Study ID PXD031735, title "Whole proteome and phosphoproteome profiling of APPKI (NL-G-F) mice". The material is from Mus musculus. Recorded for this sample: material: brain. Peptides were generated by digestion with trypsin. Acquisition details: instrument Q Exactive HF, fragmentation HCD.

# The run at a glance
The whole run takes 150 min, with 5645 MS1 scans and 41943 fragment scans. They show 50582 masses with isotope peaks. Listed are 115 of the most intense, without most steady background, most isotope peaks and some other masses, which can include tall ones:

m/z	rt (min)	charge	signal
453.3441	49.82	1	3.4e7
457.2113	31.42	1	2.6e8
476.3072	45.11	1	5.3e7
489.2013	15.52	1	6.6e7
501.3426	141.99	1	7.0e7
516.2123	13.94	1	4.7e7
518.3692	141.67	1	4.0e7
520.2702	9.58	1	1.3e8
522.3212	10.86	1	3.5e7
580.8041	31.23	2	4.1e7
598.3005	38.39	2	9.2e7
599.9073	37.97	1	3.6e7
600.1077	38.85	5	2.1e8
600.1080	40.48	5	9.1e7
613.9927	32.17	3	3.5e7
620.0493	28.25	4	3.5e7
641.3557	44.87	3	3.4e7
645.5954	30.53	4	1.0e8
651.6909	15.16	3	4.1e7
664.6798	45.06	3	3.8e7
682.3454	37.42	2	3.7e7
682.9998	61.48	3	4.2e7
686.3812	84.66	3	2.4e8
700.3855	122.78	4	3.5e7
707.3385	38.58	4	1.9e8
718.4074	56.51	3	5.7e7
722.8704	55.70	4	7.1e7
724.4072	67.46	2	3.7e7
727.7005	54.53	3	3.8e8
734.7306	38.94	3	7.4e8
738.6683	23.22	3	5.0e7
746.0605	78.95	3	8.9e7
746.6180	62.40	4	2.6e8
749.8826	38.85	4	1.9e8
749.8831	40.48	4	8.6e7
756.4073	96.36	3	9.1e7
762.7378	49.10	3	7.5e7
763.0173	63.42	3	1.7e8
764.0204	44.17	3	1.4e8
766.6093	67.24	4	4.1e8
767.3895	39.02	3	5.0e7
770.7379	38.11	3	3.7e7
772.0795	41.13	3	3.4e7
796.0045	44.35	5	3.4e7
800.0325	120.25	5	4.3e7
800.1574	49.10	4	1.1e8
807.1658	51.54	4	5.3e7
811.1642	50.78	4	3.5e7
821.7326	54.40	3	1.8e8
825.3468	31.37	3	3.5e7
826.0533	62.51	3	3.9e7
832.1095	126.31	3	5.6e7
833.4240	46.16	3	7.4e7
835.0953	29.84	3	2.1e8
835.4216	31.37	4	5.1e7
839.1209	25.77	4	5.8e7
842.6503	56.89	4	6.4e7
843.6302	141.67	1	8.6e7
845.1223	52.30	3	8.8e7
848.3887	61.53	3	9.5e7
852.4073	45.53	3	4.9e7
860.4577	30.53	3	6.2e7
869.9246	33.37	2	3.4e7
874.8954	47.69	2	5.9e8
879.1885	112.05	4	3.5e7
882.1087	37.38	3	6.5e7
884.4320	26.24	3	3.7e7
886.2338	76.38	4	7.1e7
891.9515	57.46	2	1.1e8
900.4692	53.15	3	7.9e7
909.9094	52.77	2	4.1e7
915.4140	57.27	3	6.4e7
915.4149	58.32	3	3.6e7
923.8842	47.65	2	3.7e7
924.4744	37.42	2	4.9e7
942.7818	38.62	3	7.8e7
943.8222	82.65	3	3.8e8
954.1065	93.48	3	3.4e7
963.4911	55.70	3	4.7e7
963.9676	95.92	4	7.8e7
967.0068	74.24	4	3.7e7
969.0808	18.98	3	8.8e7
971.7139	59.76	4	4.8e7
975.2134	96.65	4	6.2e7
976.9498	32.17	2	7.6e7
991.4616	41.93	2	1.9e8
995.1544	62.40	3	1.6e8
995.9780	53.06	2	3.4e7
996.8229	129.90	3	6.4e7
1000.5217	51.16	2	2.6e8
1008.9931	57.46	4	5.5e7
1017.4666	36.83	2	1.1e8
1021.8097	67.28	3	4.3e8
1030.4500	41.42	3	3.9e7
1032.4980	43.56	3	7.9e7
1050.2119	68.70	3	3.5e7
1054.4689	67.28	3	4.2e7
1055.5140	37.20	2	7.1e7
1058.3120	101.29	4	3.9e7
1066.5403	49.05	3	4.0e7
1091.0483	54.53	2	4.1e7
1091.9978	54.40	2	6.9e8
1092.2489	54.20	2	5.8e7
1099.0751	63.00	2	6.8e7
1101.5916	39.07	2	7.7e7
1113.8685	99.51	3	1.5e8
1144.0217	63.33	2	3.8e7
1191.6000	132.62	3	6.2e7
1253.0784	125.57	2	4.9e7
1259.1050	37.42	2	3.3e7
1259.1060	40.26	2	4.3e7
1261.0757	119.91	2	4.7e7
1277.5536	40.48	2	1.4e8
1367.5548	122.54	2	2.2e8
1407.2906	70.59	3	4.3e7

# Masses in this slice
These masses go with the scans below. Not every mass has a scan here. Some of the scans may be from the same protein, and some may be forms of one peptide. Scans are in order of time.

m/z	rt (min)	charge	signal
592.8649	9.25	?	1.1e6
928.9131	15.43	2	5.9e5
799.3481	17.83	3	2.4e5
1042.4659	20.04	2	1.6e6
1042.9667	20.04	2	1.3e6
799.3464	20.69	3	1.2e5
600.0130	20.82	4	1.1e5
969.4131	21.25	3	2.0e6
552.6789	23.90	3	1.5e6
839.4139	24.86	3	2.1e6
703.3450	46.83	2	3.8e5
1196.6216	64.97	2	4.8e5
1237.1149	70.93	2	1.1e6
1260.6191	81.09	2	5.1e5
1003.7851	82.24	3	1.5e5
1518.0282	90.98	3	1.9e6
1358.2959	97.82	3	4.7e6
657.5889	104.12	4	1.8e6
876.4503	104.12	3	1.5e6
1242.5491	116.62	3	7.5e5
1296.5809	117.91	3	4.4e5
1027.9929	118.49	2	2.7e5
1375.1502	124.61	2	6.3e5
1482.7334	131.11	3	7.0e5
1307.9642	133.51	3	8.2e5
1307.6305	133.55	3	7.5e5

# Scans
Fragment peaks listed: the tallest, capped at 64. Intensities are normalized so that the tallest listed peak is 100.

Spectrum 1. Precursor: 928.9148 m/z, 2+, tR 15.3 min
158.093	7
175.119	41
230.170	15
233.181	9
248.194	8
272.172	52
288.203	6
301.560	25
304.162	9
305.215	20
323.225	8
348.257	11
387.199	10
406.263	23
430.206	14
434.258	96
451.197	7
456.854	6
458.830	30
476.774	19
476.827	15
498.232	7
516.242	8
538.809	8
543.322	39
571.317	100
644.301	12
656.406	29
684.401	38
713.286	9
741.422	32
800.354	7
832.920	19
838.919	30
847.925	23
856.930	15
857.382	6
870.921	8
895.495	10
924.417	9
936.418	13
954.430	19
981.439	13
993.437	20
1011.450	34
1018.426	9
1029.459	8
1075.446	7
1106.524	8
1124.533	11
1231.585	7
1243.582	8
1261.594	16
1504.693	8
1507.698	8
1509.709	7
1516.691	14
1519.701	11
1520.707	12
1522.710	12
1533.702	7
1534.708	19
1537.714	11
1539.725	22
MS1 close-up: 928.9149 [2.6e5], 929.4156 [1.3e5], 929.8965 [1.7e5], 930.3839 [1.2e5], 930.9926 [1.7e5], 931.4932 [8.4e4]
Assignment: [TMTpro]-EHLGPGSS[Phospho]QEM[Oxidation]ER
Posterior probability: 0.50
Lower-ranked matches: [TMTpro]-EHLGPGS[Phospho]SQEM[Oxidation]ER 0.50
Localization is not certain.
Source protein: Secretogranin-2 (Scg2, Q03517)
Ion assignments for the leading candidate:
158.093: y1-NH3
175.119: y1
304.162: y2
305.215: cleaved tag
387.199: y3-CH4SO
406.263: a1
434.258: b1
451.197: y3
516.242: y4-CH4SO
543.322: a2
571.317: b2
644.301: y5-CH4SO
656.406: a3
684.401: b3
741.422: b4
895.495: b6
1018.426: y9-H3PO4
1075.446: y10-H3PO4

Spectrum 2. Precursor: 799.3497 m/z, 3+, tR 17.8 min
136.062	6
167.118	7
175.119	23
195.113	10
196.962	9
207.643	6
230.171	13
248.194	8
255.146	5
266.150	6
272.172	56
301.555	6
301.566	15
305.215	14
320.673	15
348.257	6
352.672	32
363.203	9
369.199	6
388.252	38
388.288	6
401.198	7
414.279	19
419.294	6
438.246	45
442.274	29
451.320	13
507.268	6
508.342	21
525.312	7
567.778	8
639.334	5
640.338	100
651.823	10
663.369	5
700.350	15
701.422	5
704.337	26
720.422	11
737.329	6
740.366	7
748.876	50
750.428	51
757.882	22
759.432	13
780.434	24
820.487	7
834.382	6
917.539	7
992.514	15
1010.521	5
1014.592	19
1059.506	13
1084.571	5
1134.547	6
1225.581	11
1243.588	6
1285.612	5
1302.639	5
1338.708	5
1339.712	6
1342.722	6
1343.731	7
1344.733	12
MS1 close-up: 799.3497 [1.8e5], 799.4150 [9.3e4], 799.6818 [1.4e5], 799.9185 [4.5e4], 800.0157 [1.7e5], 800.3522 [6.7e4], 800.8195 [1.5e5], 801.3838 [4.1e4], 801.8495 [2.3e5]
Assignment: [TMTpro]-HM[Oxidation]DPPPAPMQDRS[Phospho]PS[Phospho]PR
Posterior probability: 0.90
Source protein: Microtubule-associated protein 1B (Map1b, P14873)
Ion assignments:
175.119: y1
255.146: y2-NH3
266.150: int(PPA)
272.172: y2
305.215: cleaved tag
352.672: b3++
363.203: int(PPPA)
401.198: b4++
414.279: a1
438.246: y4-H3PO4
442.274: b1
525.312: b2-CH4SO
640.338: b3-CH4SO
704.337: b3

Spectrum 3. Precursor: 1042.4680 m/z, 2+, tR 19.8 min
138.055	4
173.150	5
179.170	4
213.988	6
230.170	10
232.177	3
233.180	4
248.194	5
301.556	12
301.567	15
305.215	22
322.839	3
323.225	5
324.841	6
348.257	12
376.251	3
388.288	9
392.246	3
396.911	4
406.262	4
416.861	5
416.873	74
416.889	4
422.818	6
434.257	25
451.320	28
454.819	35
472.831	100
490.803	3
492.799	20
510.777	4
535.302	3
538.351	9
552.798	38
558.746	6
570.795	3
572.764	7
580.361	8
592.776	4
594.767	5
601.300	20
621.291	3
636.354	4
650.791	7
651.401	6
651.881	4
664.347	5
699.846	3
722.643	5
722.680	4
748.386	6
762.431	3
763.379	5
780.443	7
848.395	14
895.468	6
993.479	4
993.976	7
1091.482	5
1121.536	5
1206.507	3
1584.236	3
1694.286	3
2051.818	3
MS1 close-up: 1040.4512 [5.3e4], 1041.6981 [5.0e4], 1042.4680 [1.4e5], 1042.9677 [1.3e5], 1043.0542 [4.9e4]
Assignment: [TMTpro]-ETES[Phospho]DQDDEAEK[TMTpro]
Posterior probability: 0.99
Source protein: a variant or close relative of 480-kDa ankyrinG (Ank3, W6PPR4)
Ion assignments:
305.215: cleaved tag
406.262: a1
434.257: b1
451.320: y1
535.302: b2
580.361: y2
636.354: a3
651.401: y3
664.347: b3
762.431: y4-H2O
780.443: y4
848.395: b5-H3PO4
895.468: y5
993.479: parent-H3PO4++
993.976: parent-H3PO4++ 13C
1091.482: b7-H3PO4
1121.536: y7-NH3
1206.507: b8-H3PO4

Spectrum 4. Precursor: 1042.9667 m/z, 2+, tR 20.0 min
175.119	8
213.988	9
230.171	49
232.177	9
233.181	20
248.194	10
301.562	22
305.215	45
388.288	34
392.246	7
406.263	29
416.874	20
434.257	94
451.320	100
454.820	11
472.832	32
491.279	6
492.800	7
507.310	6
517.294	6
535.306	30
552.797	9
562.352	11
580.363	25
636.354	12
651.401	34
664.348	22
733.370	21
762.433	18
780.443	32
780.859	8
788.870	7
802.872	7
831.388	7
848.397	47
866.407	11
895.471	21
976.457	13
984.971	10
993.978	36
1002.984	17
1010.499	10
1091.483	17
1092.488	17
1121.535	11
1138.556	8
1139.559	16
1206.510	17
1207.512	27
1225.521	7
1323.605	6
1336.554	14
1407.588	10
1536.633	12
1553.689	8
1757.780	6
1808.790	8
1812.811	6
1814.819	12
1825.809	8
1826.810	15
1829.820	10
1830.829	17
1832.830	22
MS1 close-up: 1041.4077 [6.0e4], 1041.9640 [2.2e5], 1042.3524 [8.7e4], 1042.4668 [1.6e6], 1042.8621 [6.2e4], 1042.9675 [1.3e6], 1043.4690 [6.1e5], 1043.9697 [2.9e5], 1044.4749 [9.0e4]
Assignment: [TMTpro]-ETES[Phospho]DQDDEAEK[TMTpro] selected as M+1
Posterior probability: 0.99
Source protein: a variant or close relative of 480-kDa ankyrinG (Ank3, W6PPR4)
Ion assignments:
305.215: cleaved tag
406.263: a1
434.257: b1
451.320: y1
507.310: a2
517.294: b2-H2O
535.306: b2
562.352: y2-H2O
580.363: y2
636.354: a3
651.401: y3
664.348: b3
733.370: b4-H3PO4
762.433: y4-H2O
780.443: y4
848.397: b5-H3PO4
895.471: y5
976.457: b6-H3PO4
1010.499: y6
1091.483: b7-H3PO4
1092.488: b7-H3PO4 13C
1121.535: y7-NH3
1138.556: y7
1139.559: y7 13C
1206.510: b8-H3PO4
1207.512: b8-H3PO4 13C

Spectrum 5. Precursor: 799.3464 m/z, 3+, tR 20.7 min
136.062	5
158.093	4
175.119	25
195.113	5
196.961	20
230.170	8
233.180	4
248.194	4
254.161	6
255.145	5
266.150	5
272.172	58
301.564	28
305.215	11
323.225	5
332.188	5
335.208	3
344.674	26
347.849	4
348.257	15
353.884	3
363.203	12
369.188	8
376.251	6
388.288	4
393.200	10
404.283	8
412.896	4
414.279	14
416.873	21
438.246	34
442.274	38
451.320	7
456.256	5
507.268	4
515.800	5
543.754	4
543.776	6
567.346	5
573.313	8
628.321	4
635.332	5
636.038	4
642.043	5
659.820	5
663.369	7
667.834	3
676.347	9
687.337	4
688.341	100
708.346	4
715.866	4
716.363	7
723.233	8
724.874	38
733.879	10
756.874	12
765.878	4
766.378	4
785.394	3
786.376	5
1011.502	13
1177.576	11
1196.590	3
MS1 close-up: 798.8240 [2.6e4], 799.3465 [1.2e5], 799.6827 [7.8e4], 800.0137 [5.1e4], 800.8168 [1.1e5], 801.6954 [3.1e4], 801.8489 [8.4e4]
The same precursor as scan 2, but 3 min later. A modification may sit on another residue here, which would move the fragments between the two sites. The peaks in common include scan 2's b1, y1 and y2.
Assignment: [TMTpro]-HMDPPPAPM[Oxidation]QDRS[Phospho]PS[Phospho]PR
Posterior probability: 0.90
Source protein: Microtubule-associated protein 1B (Map1b, P14873)
Ion assignments:
158.093: y1-NH3
175.119: y1
195.113: int(PP)
254.161: y2-H2O
255.145: y2-NH3
266.150: int(PPA)
272.172: y2
305.215: cleaved tag
344.674: b3++
363.203: int(PPPA)
393.200: b4++
414.279: a1
438.246: y4-H3PO4
442.274: b1
573.313: b2
688.341: b3
785.394: b4

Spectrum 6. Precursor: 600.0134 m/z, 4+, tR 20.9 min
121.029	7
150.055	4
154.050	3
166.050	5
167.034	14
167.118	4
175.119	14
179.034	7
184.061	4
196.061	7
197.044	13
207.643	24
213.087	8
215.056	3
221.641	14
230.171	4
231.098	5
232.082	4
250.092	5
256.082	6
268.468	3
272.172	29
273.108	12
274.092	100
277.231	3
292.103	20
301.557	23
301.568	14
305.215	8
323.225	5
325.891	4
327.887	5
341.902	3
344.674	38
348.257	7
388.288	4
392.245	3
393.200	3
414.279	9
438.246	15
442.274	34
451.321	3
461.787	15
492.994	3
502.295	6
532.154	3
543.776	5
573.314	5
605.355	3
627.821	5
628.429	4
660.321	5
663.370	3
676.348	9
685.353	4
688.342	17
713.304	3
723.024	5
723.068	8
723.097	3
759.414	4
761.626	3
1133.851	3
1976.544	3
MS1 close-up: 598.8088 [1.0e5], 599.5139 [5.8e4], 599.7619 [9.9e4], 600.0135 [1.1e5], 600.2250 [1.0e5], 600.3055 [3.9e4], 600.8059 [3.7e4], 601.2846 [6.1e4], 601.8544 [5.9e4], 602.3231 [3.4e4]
Assignment: [TMTpro]-HMDPPPAPM[Oxidation]QDRS[Phospho]PS[Phospho]PR selected as M+1
Posterior probability: 0.80
Source protein: Microtubule-associated protein 1B (Map1b, P14873), if the peptide is right
Ion assignments:
175.119: y1
221.641: b1++
272.172: y2
305.215: cleaved tag
344.674: b3++
393.200: b4++
414.279: a1
438.246: y4-H3PO4
442.274: b1
573.314: b2
688.342: b3

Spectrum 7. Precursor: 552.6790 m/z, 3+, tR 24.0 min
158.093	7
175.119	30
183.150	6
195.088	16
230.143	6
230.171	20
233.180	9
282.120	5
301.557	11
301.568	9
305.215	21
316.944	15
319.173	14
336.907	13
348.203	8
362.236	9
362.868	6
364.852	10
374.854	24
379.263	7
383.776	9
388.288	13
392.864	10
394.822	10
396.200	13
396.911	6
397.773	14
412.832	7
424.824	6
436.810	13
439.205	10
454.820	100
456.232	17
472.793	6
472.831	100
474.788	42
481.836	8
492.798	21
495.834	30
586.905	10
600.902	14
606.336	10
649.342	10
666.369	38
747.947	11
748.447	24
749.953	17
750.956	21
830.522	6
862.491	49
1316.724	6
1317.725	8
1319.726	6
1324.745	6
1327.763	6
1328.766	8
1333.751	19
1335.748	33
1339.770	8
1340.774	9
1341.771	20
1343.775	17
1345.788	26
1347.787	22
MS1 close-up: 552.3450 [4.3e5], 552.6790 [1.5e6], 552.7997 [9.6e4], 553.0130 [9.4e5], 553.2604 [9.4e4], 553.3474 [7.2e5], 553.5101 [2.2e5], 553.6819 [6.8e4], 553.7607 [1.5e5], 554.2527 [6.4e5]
Assignment: [TMTpro]-GK[TMTpro]PVPIHGSR
Posterior probability: 0.99
Source protein: 2',3'-cyclic-nucleotide 3'-phosphodiesterase (Cnp, P16330)
Ion assignments:
158.093: y1-NH3
175.119: y1
282.120: int(HGS)
305.215: cleaved tag
319.173: y3
348.203: int(PIH)
362.236: b1
397.773: b2++
439.205: y4-NH3
456.232: y4
495.834: b4++
600.902: b6++
649.342: y6-NH3
666.369: y6
862.491: y8

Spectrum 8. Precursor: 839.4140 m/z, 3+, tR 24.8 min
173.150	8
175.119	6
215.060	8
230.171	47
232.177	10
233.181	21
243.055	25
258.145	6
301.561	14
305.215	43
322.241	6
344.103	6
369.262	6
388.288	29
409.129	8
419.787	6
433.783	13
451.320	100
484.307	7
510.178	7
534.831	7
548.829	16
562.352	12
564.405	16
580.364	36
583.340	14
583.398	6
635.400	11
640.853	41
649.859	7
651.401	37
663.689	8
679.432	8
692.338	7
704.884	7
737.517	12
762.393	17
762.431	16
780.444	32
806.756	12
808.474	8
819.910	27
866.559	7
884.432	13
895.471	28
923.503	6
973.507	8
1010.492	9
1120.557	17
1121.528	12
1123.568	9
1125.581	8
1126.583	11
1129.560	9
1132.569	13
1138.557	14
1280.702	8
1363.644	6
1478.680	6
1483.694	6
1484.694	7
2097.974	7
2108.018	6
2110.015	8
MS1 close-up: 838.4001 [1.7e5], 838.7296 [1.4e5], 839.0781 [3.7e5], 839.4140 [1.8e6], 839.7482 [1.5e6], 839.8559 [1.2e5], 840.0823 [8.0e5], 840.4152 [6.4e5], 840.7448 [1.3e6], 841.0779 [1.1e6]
Compared with scan 3, the neutral mass is about 432.30 Da heavier. Shared peaks include scan 3's y1, y2, y3, y4 and y5. Moved by the same mass: scan 3's b1 to 866.559 (b2 here).
Assignment: [TMTpro]-K[TMTpro]ETES[Phospho]DQDDEAEK[TMTpro]
Posterior probability: 0.99
Source protein: a variant or close relative of 480-kDa ankyrinG (Ank3, W6PPR4)
Ion assignments:
305.215: cleaved tag
369.262: b1++
433.783: b2++
451.320: y1
484.307: b3++
548.829: b4++
562.352: y2-H2O
580.364: y2
583.340: b5-H3PO4++
640.853: b6-H3PO4++
651.401: y3
704.884: b7-H3PO4++
737.517: b1
762.393: b8-H3PO4++
762.431: y4-H2O
780.444: y4
806.756: parent-H3PO4+++
819.910: b9-H3PO4++
866.559: b2
884.432: b10-H3PO4++
895.471: y5
1010.492: y6
1121.528: y7-NH3
1138.557: y7
1280.702: b6-H3PO4

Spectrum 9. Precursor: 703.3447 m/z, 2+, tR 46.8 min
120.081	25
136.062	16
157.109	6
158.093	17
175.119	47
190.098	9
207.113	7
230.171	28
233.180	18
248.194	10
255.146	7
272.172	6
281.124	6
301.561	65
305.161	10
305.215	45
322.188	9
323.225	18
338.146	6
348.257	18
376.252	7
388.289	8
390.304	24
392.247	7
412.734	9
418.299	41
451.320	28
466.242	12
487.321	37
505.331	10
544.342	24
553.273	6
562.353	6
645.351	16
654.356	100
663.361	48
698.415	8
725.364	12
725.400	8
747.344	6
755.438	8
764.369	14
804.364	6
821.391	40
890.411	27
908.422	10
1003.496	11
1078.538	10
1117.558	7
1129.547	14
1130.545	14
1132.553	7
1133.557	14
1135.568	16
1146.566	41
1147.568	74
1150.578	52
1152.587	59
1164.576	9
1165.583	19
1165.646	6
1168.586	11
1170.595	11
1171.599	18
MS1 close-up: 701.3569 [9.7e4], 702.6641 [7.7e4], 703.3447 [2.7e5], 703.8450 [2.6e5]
Assignment: [TMTpro]-LS[Phospho]GPGGSGSFR
Posterior probability: 0.99
Source protein: Alpha-internexin (Ina, P46660)
Ion assignments:
120.081: immonium F
157.109: y1-H2O
158.093: y1-NH3
175.119: y1
305.161: y2-NH3
305.215: cleaved tag
322.188: y2
390.304: a1
418.299: b1
466.242: y4
487.321: b2-H3PO4
544.342: b3-H3PO4
553.273: y5
654.356: parent-H3PO4++
698.415: b5-H3PO4
747.344: y8-NH3
755.438: b6-H3PO4
764.369: y8
804.364: y9-NH3
821.391: y9
890.411: y10-H3PO4

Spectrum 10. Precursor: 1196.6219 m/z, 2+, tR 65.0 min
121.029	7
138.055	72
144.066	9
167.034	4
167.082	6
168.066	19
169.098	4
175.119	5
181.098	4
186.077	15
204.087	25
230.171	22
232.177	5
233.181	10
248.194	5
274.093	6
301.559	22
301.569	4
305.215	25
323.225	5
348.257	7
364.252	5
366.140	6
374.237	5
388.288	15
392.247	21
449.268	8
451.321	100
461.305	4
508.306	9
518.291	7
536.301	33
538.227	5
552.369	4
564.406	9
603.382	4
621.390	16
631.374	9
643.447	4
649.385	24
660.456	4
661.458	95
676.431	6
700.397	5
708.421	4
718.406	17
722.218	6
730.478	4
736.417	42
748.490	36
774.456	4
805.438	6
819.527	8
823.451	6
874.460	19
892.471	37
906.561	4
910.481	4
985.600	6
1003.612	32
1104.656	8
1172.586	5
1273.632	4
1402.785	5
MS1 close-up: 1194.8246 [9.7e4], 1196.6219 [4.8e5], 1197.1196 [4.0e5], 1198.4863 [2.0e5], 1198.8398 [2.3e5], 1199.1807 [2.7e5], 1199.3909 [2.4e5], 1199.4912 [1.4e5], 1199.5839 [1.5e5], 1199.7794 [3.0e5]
Assignment: [TMTpro]-SGSLSSS[Phospho]PSNTPSASPLK[TMTpro]
Posterior probability: 0.90
Lower-ranked matches: [TMTpro]-SGSLSSSPS[Phospho]NTPSASPLK[TMTpro] 0.05
Localization is not certain.
Source protein: 480-kDa ankyrinG (Ank3, W6PPR4)
Ion assignments for the leading candidate:
305.215: cleaved tag
364.252: a1
392.247: b1
449.268: b2
451.321: y1
508.306: a3
518.291: b3-H2O
536.301: b3
564.406: y2
621.390: a4
631.374: b4-H2O
643.447: y3-H2O
649.385: b4
661.458: y3
708.421: a5
718.406: b5-H2O
730.478: y4-H2O
736.417: b5
748.490: y4
805.438: b6-H2O
819.527: y5
823.451: b6
892.471: b7-H3PO4
906.561: y6
985.600: y7-H2O
1003.612: y7
1104.656: y8
1402.785: y11

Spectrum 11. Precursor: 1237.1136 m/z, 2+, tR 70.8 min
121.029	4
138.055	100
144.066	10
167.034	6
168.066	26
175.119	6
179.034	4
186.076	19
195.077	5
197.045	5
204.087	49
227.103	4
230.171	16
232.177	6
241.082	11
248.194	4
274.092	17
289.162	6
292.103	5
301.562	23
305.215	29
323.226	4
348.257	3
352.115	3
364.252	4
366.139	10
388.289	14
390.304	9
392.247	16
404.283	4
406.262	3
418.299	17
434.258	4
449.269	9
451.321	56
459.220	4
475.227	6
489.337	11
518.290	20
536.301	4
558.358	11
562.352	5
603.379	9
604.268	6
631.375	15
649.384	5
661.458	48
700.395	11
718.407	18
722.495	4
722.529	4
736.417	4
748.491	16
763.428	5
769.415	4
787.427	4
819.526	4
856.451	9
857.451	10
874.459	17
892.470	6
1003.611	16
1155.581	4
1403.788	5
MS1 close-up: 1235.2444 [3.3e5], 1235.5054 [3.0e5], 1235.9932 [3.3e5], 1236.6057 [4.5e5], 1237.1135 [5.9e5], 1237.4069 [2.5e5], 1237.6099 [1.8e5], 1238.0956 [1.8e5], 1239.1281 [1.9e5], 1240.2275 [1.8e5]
Assignment: [TMTpro]-SGSLSSS[Phospho]PSNT[Phospho]PSASPLK[TMTpro] selected as M+1
Posterior probability: 0.40
Lower-ranked matches: [TMTpro]-SGSLSS[Phospho]SPSNT[Phospho]PSASPLK[TMTpro] selected as M+1 0.30; [TMTpro]-SGSLSS[Phospho]SPS[Phospho]NTPSASPLK[TMTpro] selected as M+1 0.05
Localization is not certain.
Source protein: 480-kDa ankyrinG (Ank3, W6PPR4), if the peptide is right
Ion assignments for the leading candidate:
305.215: cleaved tag
364.252: a1
392.247: b1
449.269: b2
451.321: y1
518.290: b3-H2O
536.301: b3
631.375: b4-H2O
649.384: b4
661.458: y3
718.407: b5-H2O
736.417: b5
748.491: y4
819.526: y5
892.470: b7-H3PO4
1003.611: y7

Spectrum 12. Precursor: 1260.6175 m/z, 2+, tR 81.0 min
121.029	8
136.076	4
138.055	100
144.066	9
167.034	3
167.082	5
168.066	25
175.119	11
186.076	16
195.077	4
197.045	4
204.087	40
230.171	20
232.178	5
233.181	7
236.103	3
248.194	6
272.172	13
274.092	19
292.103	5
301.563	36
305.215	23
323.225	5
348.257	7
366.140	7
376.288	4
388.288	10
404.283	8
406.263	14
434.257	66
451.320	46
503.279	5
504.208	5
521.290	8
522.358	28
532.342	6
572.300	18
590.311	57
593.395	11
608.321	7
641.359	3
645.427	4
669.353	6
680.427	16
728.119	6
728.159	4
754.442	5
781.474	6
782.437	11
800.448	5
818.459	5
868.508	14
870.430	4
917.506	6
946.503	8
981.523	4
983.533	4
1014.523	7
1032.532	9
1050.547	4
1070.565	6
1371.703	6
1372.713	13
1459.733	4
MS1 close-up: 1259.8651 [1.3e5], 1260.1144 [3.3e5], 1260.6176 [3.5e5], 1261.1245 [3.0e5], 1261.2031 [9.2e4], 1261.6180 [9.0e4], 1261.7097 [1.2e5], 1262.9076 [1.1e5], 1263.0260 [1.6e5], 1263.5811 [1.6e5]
Assignment: [TMTpro]-ESSPLYS[Phospho]PGFSDSTSAAK[TMTpro] selected as M+1
Posterior probability: 0.99
Source protein: Microtubule-associated protein 1B (Map1b, P14873)
Ion assignments:
136.076: immonium Y
305.215: cleaved tag
406.263: a1
434.257: b1
451.320: y1
503.279: b2-H2O
504.208: int(PGFSD)
521.290: b2
522.358: y2
590.311: b3-H2O
593.395: y3
608.321: b3
680.427: y4
781.474: y5
800.448: b5-H2O
818.459: b5
868.508: y6
981.523: b6
983.533: y7
1050.547: b7-H3PO4
1070.565: y8
1371.703: y11
1372.713: y11 13C

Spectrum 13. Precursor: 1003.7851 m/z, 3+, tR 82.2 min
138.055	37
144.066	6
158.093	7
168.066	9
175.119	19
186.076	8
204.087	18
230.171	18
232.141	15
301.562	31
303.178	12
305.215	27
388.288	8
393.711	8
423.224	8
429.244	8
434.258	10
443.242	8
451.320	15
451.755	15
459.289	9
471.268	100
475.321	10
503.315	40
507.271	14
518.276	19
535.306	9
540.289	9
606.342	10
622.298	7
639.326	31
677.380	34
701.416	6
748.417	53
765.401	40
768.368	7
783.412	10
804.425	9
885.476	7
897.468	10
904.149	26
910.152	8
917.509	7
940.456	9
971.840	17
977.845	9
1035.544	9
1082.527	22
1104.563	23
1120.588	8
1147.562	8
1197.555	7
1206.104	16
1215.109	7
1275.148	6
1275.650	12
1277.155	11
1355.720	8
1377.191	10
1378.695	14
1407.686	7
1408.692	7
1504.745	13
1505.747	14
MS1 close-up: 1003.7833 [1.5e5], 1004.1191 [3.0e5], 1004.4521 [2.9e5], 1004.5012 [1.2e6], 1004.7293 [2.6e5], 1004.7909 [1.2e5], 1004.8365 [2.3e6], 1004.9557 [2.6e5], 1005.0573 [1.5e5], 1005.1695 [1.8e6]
Assignment: [TMTpro]-ETAAAHQAS[Phospho]SS[Phospho]PPIDAATAEPYGFR
Posterior probability: 0.45
Lower-ranked matches: [TMTpro]-ETAAAHQASS[Phospho]S[Phospho]PPIDAATAEPYGFR 0.45; [TMTpro]-ETAAAHQAS[Phospho]S[Phospho]SPPIDAATAEPYGFR 0.10
Localization is not certain.
Source protein: Microtubule-associated protein 1B (Map1b, P14873)
Ion assignments for the leading candidate:
158.093: y1-NH3
175.119: y1
305.215: cleaved tag
423.224: int(PPID)
434.258: b1
443.242: b6++
507.271: b7++
535.306: b2
606.342: b3
622.298: y5-NH3
639.326: y5
677.380: b4
748.417: b5
768.368: y6
885.476: b6
940.456: y8
1082.527: y10
1197.555: y11
1407.686: y13
1408.692: y13 13C
1504.745: y14
1505.747: y14 13C

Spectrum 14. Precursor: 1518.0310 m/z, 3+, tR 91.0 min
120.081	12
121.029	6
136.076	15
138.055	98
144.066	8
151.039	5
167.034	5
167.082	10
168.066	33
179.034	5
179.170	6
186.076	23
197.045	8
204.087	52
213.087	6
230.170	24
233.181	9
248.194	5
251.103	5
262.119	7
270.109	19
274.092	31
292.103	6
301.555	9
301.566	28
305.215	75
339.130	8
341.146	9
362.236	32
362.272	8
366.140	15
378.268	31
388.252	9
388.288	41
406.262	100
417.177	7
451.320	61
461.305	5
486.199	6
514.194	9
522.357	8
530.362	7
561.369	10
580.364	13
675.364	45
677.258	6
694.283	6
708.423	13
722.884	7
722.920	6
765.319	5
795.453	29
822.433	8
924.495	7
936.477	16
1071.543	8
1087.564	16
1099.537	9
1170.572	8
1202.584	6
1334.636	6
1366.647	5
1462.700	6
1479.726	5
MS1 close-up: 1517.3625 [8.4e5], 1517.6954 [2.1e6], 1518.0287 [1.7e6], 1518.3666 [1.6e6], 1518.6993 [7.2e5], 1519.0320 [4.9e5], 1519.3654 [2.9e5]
Assignment: [TMTpro]-TPGDFNYAYQK[TMTpro]PENAAGS[Phospho]PDEEDYDYESQEK[TMTpro] selected as M+2
Posterior probability: 0.65
Lower-ranked matches: [TMTpro]-TPGDFNYAY[Phospho]QK[TMTpro]PENAAGSPDEEDYDYESQEK[TMTpro] selected as M+2 0.15; [TMTpro]-TPGDFNYAYQK[TMTpro]PENAAGSPDEEDY[Phospho]DYESQEK[TMTpro] selected as M+2 0.10
Localization is not certain.
Source protein: Microtubule-associated protein 1B (Map1b, P14873)
Ion assignments for the leading candidate:
120.081: immonium F
136.076: immonium Y
270.109: int(PGD)
305.215: cleaved tag
341.146: int(PEN)
378.268: a1
406.262: b1
417.177: int(PGDF)
451.320: y1
580.364: y2
675.364: b4
694.283: int(PGDFNY)
708.423: y3
795.453: y4
822.433: b5
924.495: y5
936.477: b6
1071.543: a7
1087.564: y6
1099.537: b7
1170.572: b8
1202.584: y7

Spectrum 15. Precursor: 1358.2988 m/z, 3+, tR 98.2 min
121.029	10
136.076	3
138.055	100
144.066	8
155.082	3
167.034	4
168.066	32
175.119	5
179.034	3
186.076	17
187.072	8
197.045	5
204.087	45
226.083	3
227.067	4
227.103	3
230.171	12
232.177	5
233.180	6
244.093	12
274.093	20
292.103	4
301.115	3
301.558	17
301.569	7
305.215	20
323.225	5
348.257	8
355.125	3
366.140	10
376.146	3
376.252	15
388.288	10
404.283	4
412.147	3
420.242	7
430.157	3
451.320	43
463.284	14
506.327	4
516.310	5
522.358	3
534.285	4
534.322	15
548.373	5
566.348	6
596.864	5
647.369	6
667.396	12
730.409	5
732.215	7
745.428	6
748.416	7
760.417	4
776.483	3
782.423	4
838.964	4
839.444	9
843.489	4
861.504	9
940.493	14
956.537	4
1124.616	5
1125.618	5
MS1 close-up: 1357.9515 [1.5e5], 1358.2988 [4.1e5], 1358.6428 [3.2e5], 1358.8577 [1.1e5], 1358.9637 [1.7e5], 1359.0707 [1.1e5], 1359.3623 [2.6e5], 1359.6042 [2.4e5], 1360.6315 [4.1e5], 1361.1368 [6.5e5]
Assignment: [TMTpro]-ASAPEK[TMTpro]LS[Phospho]DGEYIS[Phospho]DGEEGEDAITGDTDK[TMTpro] selected as M+1
Posterior probability: 0.45
Lower-ranked matches: [TMTpro]-ASAPEK[TMTpro]LS[Phospho]DGEY[Phospho]ISDGEEGEDAITGDTDK[TMTpro] selected as M+1 0.40; [TMTpro]-ASAPEK[TMTpro]LSDGEY[Phospho]IS[Phospho]DGEEGEDAITGDTDK[TMTpro] selected as M+1 0.05
Localization is not certain.
Source protein: 480-kDa ankyrinG (Ank3, W6PPR4)
Ion assignments for the leading candidate:
136.076: immonium Y
305.215: cleaved tag
348.257: a1
376.252: b1
451.320: y1
463.284: b2
506.327: a3
516.310: b3-H2O
534.322: b3
566.348: y2
596.864: b6++
667.396: y3
745.428: b9-H3PO4++
760.417: b5
782.423: y4
839.444: y5
940.493: y6
1124.616: y8
1125.618: y8 13C

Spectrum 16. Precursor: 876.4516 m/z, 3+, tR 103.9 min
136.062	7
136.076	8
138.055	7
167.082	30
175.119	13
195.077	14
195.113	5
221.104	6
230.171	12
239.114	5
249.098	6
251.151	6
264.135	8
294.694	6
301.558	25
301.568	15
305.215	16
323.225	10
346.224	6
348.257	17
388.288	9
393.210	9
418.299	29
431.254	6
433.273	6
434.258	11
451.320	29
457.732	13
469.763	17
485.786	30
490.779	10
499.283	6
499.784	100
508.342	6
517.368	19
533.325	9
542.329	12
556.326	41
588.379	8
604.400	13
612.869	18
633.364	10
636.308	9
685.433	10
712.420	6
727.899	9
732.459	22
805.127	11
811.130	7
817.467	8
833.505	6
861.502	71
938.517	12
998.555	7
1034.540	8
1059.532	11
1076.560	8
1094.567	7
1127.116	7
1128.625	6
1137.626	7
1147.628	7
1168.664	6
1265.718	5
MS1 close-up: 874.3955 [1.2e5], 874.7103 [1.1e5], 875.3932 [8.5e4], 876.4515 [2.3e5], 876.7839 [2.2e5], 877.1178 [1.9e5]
Assignment: [TMTpro]-LVSQEHLLLSS[Phospho]PEALRQS[Phospho]R
Posterior probability: 0.90
Lower-ranked matches: [TMTpro]-LVSQEHLLLS[Phospho]SPEALRQS[Phospho]R 0.10
Localization is not certain.
Source protein: Protein shisa-7 (Shisa7, Q8C3Q5)
Ion assignments for the leading candidate:
175.119: y1
251.151: int(HL)
305.215: cleaved tag
418.299: b1
469.763: y8-H3PO4++
490.779: b6-H2O++
499.784: b6++
517.368: b2
556.326: b7++
604.400: b3
612.869: b8++
712.420: y6-H3PO4
732.459: b4
833.505: a5
861.502: b5
938.517: y8-H3PO4
998.555: b6

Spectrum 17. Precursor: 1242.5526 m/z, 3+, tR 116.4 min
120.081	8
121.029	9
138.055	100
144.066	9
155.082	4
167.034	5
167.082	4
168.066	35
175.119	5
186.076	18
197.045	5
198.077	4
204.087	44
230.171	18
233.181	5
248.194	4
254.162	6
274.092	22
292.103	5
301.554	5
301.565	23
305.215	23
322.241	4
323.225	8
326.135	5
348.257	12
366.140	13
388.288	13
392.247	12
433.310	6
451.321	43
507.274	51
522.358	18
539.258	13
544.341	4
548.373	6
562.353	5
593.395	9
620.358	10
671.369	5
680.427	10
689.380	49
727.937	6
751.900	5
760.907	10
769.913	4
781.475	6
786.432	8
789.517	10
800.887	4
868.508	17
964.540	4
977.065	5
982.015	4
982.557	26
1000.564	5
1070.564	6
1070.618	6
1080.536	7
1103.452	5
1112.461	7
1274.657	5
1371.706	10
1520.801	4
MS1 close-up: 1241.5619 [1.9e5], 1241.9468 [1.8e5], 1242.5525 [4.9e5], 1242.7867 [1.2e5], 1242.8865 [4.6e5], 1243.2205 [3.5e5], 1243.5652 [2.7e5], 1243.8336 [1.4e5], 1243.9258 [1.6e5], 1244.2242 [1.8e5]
Assignment: [TMTpro]-SDIS[Phospho]PLT[Phospho]PRES[Phospho]S[Phospho]PLYSPGFSDSTSAAK[TMTpro]
Posterior probability: 0.35
Lower-ranked matches: [TMTpro]-SDIS[Phospho]PLTPRES[Phospho]S[Phospho]PLY[Phospho]SPGFSDSTSAAK[TMTpro] 0.25; [TMTpro]-SDIS[Phospho]PLT[Phospho]PRESS[Phospho]PLY[Phospho]SPGFSDSTSAAK[TMTpro] 0.20; [TMTpro]-SDIS[Phospho]PLT[Phospho]PRES[Phospho]SPLY[Phospho]SPGFSDSTSAAK[TMTpro] 0.05
Localization is not certain.
Source protein: Microtubule-associated protein 1B (Map1b, P14873)
Ion assignments for the leading candidate:
120.081: immonium F
305.215: cleaved tag
392.247: b1
433.310: y1-H2O
451.321: y1
507.274: b2
522.358: y2
593.395: y3
620.358: b3
680.427: y4
689.380: b4-H3PO4
781.475: y5
786.432: b5-H3PO4
868.508: y6
1070.564: y8
1080.536: b7-H3PO4
1274.657: y10
1371.706: y11

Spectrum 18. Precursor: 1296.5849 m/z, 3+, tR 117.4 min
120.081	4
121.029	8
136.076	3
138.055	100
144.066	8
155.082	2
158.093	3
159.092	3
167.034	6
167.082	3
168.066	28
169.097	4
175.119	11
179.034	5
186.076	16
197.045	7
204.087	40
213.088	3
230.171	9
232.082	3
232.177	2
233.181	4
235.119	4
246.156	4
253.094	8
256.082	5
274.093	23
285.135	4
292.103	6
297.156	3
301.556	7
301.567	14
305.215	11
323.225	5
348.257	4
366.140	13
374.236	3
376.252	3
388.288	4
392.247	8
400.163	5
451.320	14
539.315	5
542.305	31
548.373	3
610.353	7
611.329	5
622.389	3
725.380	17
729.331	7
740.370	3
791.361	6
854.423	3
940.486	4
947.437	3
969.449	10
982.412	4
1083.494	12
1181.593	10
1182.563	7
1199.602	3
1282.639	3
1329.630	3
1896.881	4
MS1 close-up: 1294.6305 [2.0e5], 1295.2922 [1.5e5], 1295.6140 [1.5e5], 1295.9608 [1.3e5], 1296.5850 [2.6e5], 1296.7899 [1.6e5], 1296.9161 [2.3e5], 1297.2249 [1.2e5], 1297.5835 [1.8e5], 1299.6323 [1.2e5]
Assignment: [TMTpro]-SFADEN[Deamidated]NVFHDPVDGWQNET[Phospho]PSGSLESPAQAR selected as M+1
Posterior probability: 0.85
Source protein: 480-kDa ankyrinG (Ank3, W6PPR4)
Ion assignments:
120.081: immonium F
158.093: y1-NH3
159.092: immonium W
175.119: y1
246.156: y2
297.156: int(PAQ)
305.215: cleaved tag
392.247: b1
400.163: int(FHD)
539.315: b2
542.305: y5
610.353: b3
611.329: y6-H2O
725.380: b4
740.370: y7-H2O
791.361: b11++
854.423: b5
940.486: y9-H2O
969.449: b6
1083.494: b7
1181.593: y12-H2O
1182.563: b8
1199.602: y12
1282.639: y13-H3PO4
1329.630: b9
1896.881: y18-H3PO4

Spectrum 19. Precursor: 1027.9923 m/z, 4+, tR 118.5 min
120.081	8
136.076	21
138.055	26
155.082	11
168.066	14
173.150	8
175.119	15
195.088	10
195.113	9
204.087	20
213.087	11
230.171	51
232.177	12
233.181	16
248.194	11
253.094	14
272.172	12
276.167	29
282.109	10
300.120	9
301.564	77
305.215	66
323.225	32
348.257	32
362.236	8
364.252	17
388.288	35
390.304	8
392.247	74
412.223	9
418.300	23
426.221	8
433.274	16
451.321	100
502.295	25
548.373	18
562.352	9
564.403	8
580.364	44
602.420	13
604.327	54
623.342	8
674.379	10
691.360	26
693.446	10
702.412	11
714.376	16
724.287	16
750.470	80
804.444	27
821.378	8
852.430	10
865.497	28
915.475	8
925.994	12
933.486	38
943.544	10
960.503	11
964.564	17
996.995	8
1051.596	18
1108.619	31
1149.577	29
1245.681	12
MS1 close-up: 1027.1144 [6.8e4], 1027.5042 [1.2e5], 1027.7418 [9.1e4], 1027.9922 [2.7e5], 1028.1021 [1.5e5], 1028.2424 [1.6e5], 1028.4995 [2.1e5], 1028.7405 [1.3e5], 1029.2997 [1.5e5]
Assignment: [TMTpro]-SPDSLEFS[Phospho]PGK[TMTpro]DS[Phospho]PSSDVFDHGSVDGLEK[TMTpro] selected as M+1
Posterior probability: 0.90
Source protein: 480-kDa ankyrinG (Ank3, W6PPR4)
Ion assignments:
120.081: immonium F
155.082: int(PG)
195.088: int(HG)
213.087: int(PD)
253.094: int(DH)
282.109: int(PDS-H2O)
300.120: int(PDS)
305.215: cleaved tag
364.252: a1
392.247: b1
451.321: y1
562.352: y2-H2O
580.364: y2
604.327: b3
623.342: y9++
691.360: b4
693.446: y3
702.412: int(PGK[TMTpro]D)
750.470: y4
804.444: b5
852.430: y13-H2O++
865.497: y5
915.475: b6-H2O
925.994: b12-H3PO4++
933.486: b6
964.564: y6
996.995: y16++
1051.596: y7
1108.619: y8
1149.577: b8-H3PO4
1245.681: y9

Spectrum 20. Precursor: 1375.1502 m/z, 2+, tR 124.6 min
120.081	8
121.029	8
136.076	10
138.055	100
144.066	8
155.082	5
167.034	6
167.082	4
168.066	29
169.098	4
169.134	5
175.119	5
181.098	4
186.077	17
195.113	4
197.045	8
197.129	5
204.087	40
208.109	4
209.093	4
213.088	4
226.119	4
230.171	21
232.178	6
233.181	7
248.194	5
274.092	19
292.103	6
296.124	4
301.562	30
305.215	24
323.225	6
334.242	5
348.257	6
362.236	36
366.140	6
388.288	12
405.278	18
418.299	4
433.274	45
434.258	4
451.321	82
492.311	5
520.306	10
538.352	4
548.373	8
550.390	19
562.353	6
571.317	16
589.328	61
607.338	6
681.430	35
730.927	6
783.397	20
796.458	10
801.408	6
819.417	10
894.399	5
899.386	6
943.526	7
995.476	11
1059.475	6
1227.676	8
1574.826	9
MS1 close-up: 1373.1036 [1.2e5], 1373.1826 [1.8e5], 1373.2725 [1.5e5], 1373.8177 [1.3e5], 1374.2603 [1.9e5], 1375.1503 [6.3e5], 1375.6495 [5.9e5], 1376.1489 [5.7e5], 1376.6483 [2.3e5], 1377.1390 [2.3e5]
Assignment: [TMTpro]-GASS[Phospho]PDM[Oxidation]EPSYGGGLFDMVK[TMTpro]
Posterior probability: 0.95
Source protein: Auxilin (Dnajc6, Q80TZ3)
Ion assignments:
120.081: immonium F
136.076: immonium Y
213.088: int(PD)
305.215: cleaved tag
334.242: a1
362.236: b1
405.278: a2
433.274: b2
451.321: y1
492.311: a3
520.306: b3
550.390: y2
589.328: b4-H3PO4
681.430: y3
796.458: y4
801.408: b6-H3PO4
899.386: b6
943.526: y5
1227.676: y9
1574.826: y12

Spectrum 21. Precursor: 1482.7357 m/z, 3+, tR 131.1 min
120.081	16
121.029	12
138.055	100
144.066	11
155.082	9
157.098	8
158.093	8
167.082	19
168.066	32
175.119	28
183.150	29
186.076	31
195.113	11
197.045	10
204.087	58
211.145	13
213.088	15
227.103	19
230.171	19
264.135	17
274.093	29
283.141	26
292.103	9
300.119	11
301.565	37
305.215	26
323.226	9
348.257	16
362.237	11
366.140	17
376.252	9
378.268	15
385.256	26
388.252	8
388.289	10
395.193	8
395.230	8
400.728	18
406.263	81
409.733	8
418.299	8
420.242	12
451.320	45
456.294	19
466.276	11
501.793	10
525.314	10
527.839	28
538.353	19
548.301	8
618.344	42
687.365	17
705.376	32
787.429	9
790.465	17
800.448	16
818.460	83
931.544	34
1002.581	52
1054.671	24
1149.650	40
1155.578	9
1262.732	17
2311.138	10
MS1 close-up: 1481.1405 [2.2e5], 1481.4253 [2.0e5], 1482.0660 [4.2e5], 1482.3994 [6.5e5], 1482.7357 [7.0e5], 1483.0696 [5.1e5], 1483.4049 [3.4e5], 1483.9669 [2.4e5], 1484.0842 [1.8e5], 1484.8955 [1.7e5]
Assignment: [TMTpro]-TPDSLIAFIPGQPS[Phospho]PIPEVSEESEEEEPK[TMTpro]S[Phospho]APLR selected as M+2
Posterior probability: 0.50
Lower-ranked matches: [TMTpro]-TPDSLIAFIPGQPSPIPEVSEES[Phospho]EEEEPK[TMTpro]S[Phospho]APLR selected as M+2 0.20; [TMTpro]-TPDSLIAFIPGQPSPIPEVS[Phospho]EESEEEEPK[TMTpro]S[Phospho]APLR selected as M+2 0.15
Localization is not certain.
Source protein: 480-kDa ankyrinG (Ank3, W6PPR4)
Ion assignments for the leading candidate:
120.081: immonium F
155.082: int(PG)
158.093: y1-NH3
175.119: y1
183.150: int(IP-CO)
211.145: int(IP)
213.088: int(PD)
227.103: int(PE)
283.141: int(PGQ)
300.119: int(PDS)
305.215: cleaved tag
378.268: a1
385.256: y3
406.263: b1
456.294: y4
525.314: y5-H3PO4
527.839: y7-H3PO4++
618.344: b3
687.365: b4-H2O
705.376: b4
790.465: a5
800.448: b5-H2O
818.460: b5
931.544: b6
1002.581: b7
1054.671: y7-H3PO4
1149.650: b8
1262.732: b9

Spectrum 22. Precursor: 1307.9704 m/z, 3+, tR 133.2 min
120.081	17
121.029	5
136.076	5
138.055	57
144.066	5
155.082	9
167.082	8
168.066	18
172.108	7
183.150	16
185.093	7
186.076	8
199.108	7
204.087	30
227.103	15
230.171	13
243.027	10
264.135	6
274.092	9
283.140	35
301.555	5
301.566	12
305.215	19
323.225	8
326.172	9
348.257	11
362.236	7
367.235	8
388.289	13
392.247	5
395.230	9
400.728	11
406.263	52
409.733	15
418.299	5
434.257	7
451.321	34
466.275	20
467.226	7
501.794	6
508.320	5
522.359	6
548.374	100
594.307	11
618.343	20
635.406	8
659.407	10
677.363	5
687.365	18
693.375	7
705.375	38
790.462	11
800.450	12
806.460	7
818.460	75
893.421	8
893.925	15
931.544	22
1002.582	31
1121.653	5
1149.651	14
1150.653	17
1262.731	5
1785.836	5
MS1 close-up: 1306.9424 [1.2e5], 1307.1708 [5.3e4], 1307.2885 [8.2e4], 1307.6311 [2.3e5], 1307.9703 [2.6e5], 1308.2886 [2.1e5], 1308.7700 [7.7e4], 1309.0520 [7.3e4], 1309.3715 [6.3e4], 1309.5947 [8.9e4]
Assignment: [TMTpro]-TPDSLIAFIPGQPS[Phospho]PIPEVS[Phospho]EESEEEEPK[TMTpro] selected as M+2
Posterior probability: 0.35
Lower-ranked matches: [TMTpro]-TPDSLIAFIPGQPS[Phospho]PIPEVSEES[Phospho]EEEEPK[TMTpro] selected as M+2 0.35; [TMTpro]-TPDSLIAFIPGQPSPIPEVS[Phospho]EES[Phospho]EEEEPK[TMTpro] selected as M+2 0.20
Localization is not certain.
Source protein: 480-kDa ankyrinG (Ank3, W6PPR4)
Ion assignments for the leading candidate:
120.081: immonium F
155.082: int(PG)
199.108: int(PE-CO)
227.103: int(PE)
283.140: int(PGQ)
305.215: cleaved tag
326.172: int(PEV)
406.263: b1
451.321: y1
548.374: y2
618.343: b3
659.407: y3-H2O
687.365: b4-H2O
705.375: b4
790.462: a5
800.450: b5-H2O
806.460: y4
818.460: b5
931.544: b6
1002.582: b7
1121.653: a8
1149.651: b8
1150.653: b8 13C
1262.731: b9

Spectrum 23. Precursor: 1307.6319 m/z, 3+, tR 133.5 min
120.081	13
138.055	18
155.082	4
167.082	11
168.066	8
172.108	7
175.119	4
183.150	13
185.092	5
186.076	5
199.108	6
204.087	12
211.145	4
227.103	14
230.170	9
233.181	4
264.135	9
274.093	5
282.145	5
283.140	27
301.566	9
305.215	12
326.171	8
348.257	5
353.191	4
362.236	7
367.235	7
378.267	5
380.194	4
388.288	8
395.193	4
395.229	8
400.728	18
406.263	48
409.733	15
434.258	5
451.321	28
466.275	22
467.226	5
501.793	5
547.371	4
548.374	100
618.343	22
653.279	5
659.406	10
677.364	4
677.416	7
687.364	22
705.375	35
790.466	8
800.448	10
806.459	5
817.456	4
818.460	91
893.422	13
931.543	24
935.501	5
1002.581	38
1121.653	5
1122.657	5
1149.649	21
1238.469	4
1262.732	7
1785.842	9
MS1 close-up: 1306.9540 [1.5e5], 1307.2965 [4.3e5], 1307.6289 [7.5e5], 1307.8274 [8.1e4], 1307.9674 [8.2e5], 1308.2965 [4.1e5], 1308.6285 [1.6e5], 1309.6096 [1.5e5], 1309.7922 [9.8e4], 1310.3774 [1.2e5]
Assignment: [TMTpro]-TPDSLIAFIPGQPS[Phospho]PIPEVSEES[Phospho]EEEEPK[TMTpro] selected as M+1
Posterior probability: 0.40
Lower-ranked matches: [TMTpro]-TPDSLIAFIPGQPS[Phospho]PIPEVS[Phospho]EESEEEEPK[TMTpro] selected as M+1 0.30; [TMTpro]-TPDSLIAFIPGQPSPIPEVS[Phospho]EES[Phospho]EEEEPK[TMTpro] selected as M+1 0.15
Localization is not certain.
Source protein: 480-kDa ankyrinG (Ank3, W6PPR4)
Ion assignments for the leading candidate:
120.081: immonium F
155.082: int(PG)
183.150: int(IP-CO)
199.108: int(PE-CO)
211.145: int(IP)
227.103: int(PE)
283.140: int(PGQ)
305.215: cleaved tag
326.171: int(PEV)
378.267: a1
380.194: int(PGQP)
406.263: b1
451.321: y1
548.374: y2
618.343: b3
659.406: y3-H2O
677.416: y3
687.364: b4-H2O
705.375: b4
790.466: a5
800.448: b5-H2O
806.459: y4
818.460: b5
931.543: b6
935.501: y5
1002.581: b7
1121.653: a8
1122.657: a8 13C
1149.649: b8
1262.732: b9

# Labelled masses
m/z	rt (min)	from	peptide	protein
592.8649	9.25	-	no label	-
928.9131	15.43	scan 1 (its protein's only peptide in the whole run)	[TMTpro]-EHLGPGSS[Phospho]QEM[Oxidation]ER (site uncertain)	Scg2 (rests on one peptide)
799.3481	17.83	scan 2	[TMTpro]-HM[Oxidation]DPPPAPMQDRS[Phospho]PS[Phospho]PR	Map1b
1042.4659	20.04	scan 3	[TMTpro]-ETES[Phospho]DQDDEAEK[TMTpro]	a variant or close relative of Ank3
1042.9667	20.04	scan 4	[TMTpro]-ETES[Phospho]DQDDEAEK[TMTpro] selected as M+1	a variant or close relative of Ank3
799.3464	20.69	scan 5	[TMTpro]-HMDPPPAPM[Oxidation]QDRS[Phospho]PS[Phospho]PR	Map1b
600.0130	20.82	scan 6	[TMTpro]-HMDPPPAPM[Oxidation]QDRS[Phospho]PS[Phospho]PR selected as M+1 (uncertain)	Map1b, if the peptide is right
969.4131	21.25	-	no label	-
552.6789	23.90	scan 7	[TMTpro]-GK[TMTpro]PVPIHGSR	Cnp
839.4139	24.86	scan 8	[TMTpro]-K[TMTpro]ETES[Phospho]DQDDEAEK[TMTpro]	a variant or close relative of Ank3
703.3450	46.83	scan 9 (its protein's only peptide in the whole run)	[TMTpro]-LS[Phospho]GPGGSGSFR	Ina (rests on one peptide)
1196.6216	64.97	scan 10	[TMTpro]-SGSLSSS[Phospho]PSNTPSASPLK[TMTpro] (site uncertain)	Ank3
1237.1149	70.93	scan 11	[TMTpro]-SGSLSSS[Phospho]PSNT[Phospho]PSASPLK[TMTpro] selected as M+1 (only a guess)	Ank3, if the peptide is right
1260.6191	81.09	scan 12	[TMTpro]-ESSPLYS[Phospho]PGFSDSTSAAK[TMTpro] selected as M+1	Map1b
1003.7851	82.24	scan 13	[TMTpro]-ETAAAHQAS[Phospho]SS[Phospho]PPIDAATAEPYGFR (site uncertain)	Map1b
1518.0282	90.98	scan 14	[TMTpro]-TPGDFNYAYQK[TMTpro]PENAAGS[Phospho]PDEEDYDYESQEK[TMTpro] selected as M+2 (site uncertain)	Map1b
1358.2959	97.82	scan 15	[TMTpro]-ASAPEK[TMTpro]LS[Phospho]DGEYIS[Phospho]DGEEGEDAITGDTDK[TMTpro] selected as M+1 (site uncertain)	Ank3
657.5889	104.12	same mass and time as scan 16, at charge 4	[TMTpro]-LVSQEHLLLSS[Phospho]PEALRQS[Phospho]R (site uncertain)	Shisa7
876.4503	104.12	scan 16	[TMTpro]-LVSQEHLLLSS[Phospho]PEALRQS[Phospho]R (site uncertain)	Shisa7
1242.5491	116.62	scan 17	[TMTpro]-SDIS[Phospho]PLT[Phospho]PRES[Phospho]S[Phospho]PLYSPGFSDSTSAAK[TMTpro] (site uncertain)	Map1b
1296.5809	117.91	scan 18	[TMTpro]-SFADEN[Deamidated]NVFHDPVDGWQNET[Phospho]PSGSLESPAQAR selected as M+1	Ank3
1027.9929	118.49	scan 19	[TMTpro]-SPDSLEFS[Phospho]PGK[TMTpro]DS[Phospho]PSSDVFDHGSVDGLEK[TMTpro] selected as M+1	Ank3
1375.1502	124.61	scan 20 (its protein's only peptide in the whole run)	[TMTpro]-GASS[Phospho]PDM[Oxidation]EPSYGGGLFDMVK[TMTpro]	Dnajc6 (rests on one peptide)
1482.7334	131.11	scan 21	[TMTpro]-TPDSLIAFIPGQPS[Phospho]PIPEVSEESEEEEPK[TMTpro]S[Phospho]APLR selected as M+2 (site uncertain)	Ank3
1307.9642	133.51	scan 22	[TMTpro]-TPDSLIAFIPGQPS[Phospho]PIPEVS[Phospho]EESEEEEPK[TMTpro] selected as M+2 (site uncertain)	Ank3
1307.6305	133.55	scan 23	[TMTpro]-TPDSLIAFIPGQPS[Phospho]PIPEVSEES[Phospho]EEEEPK[TMTpro] selected as M+1 (site uncertain)	Ank3

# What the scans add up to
- Scans 2, 5, 12, 13, 14 and 17: 5 peptides of Microtubule-associated protein 1B (Map1b, P14873). These scans cover residues 1778-1829, 1860-1890 and 2193-2209 of its 2464 residues. Scan 6 may belong here too.
- Scans 3, 4, 8, 10, 15, 18, 19, 21, 22 and 23: 8 peptides of 480-kDa ankyrinG (Ank3, W6PPR4) or of its close relatives. Scan 11 may belong here too.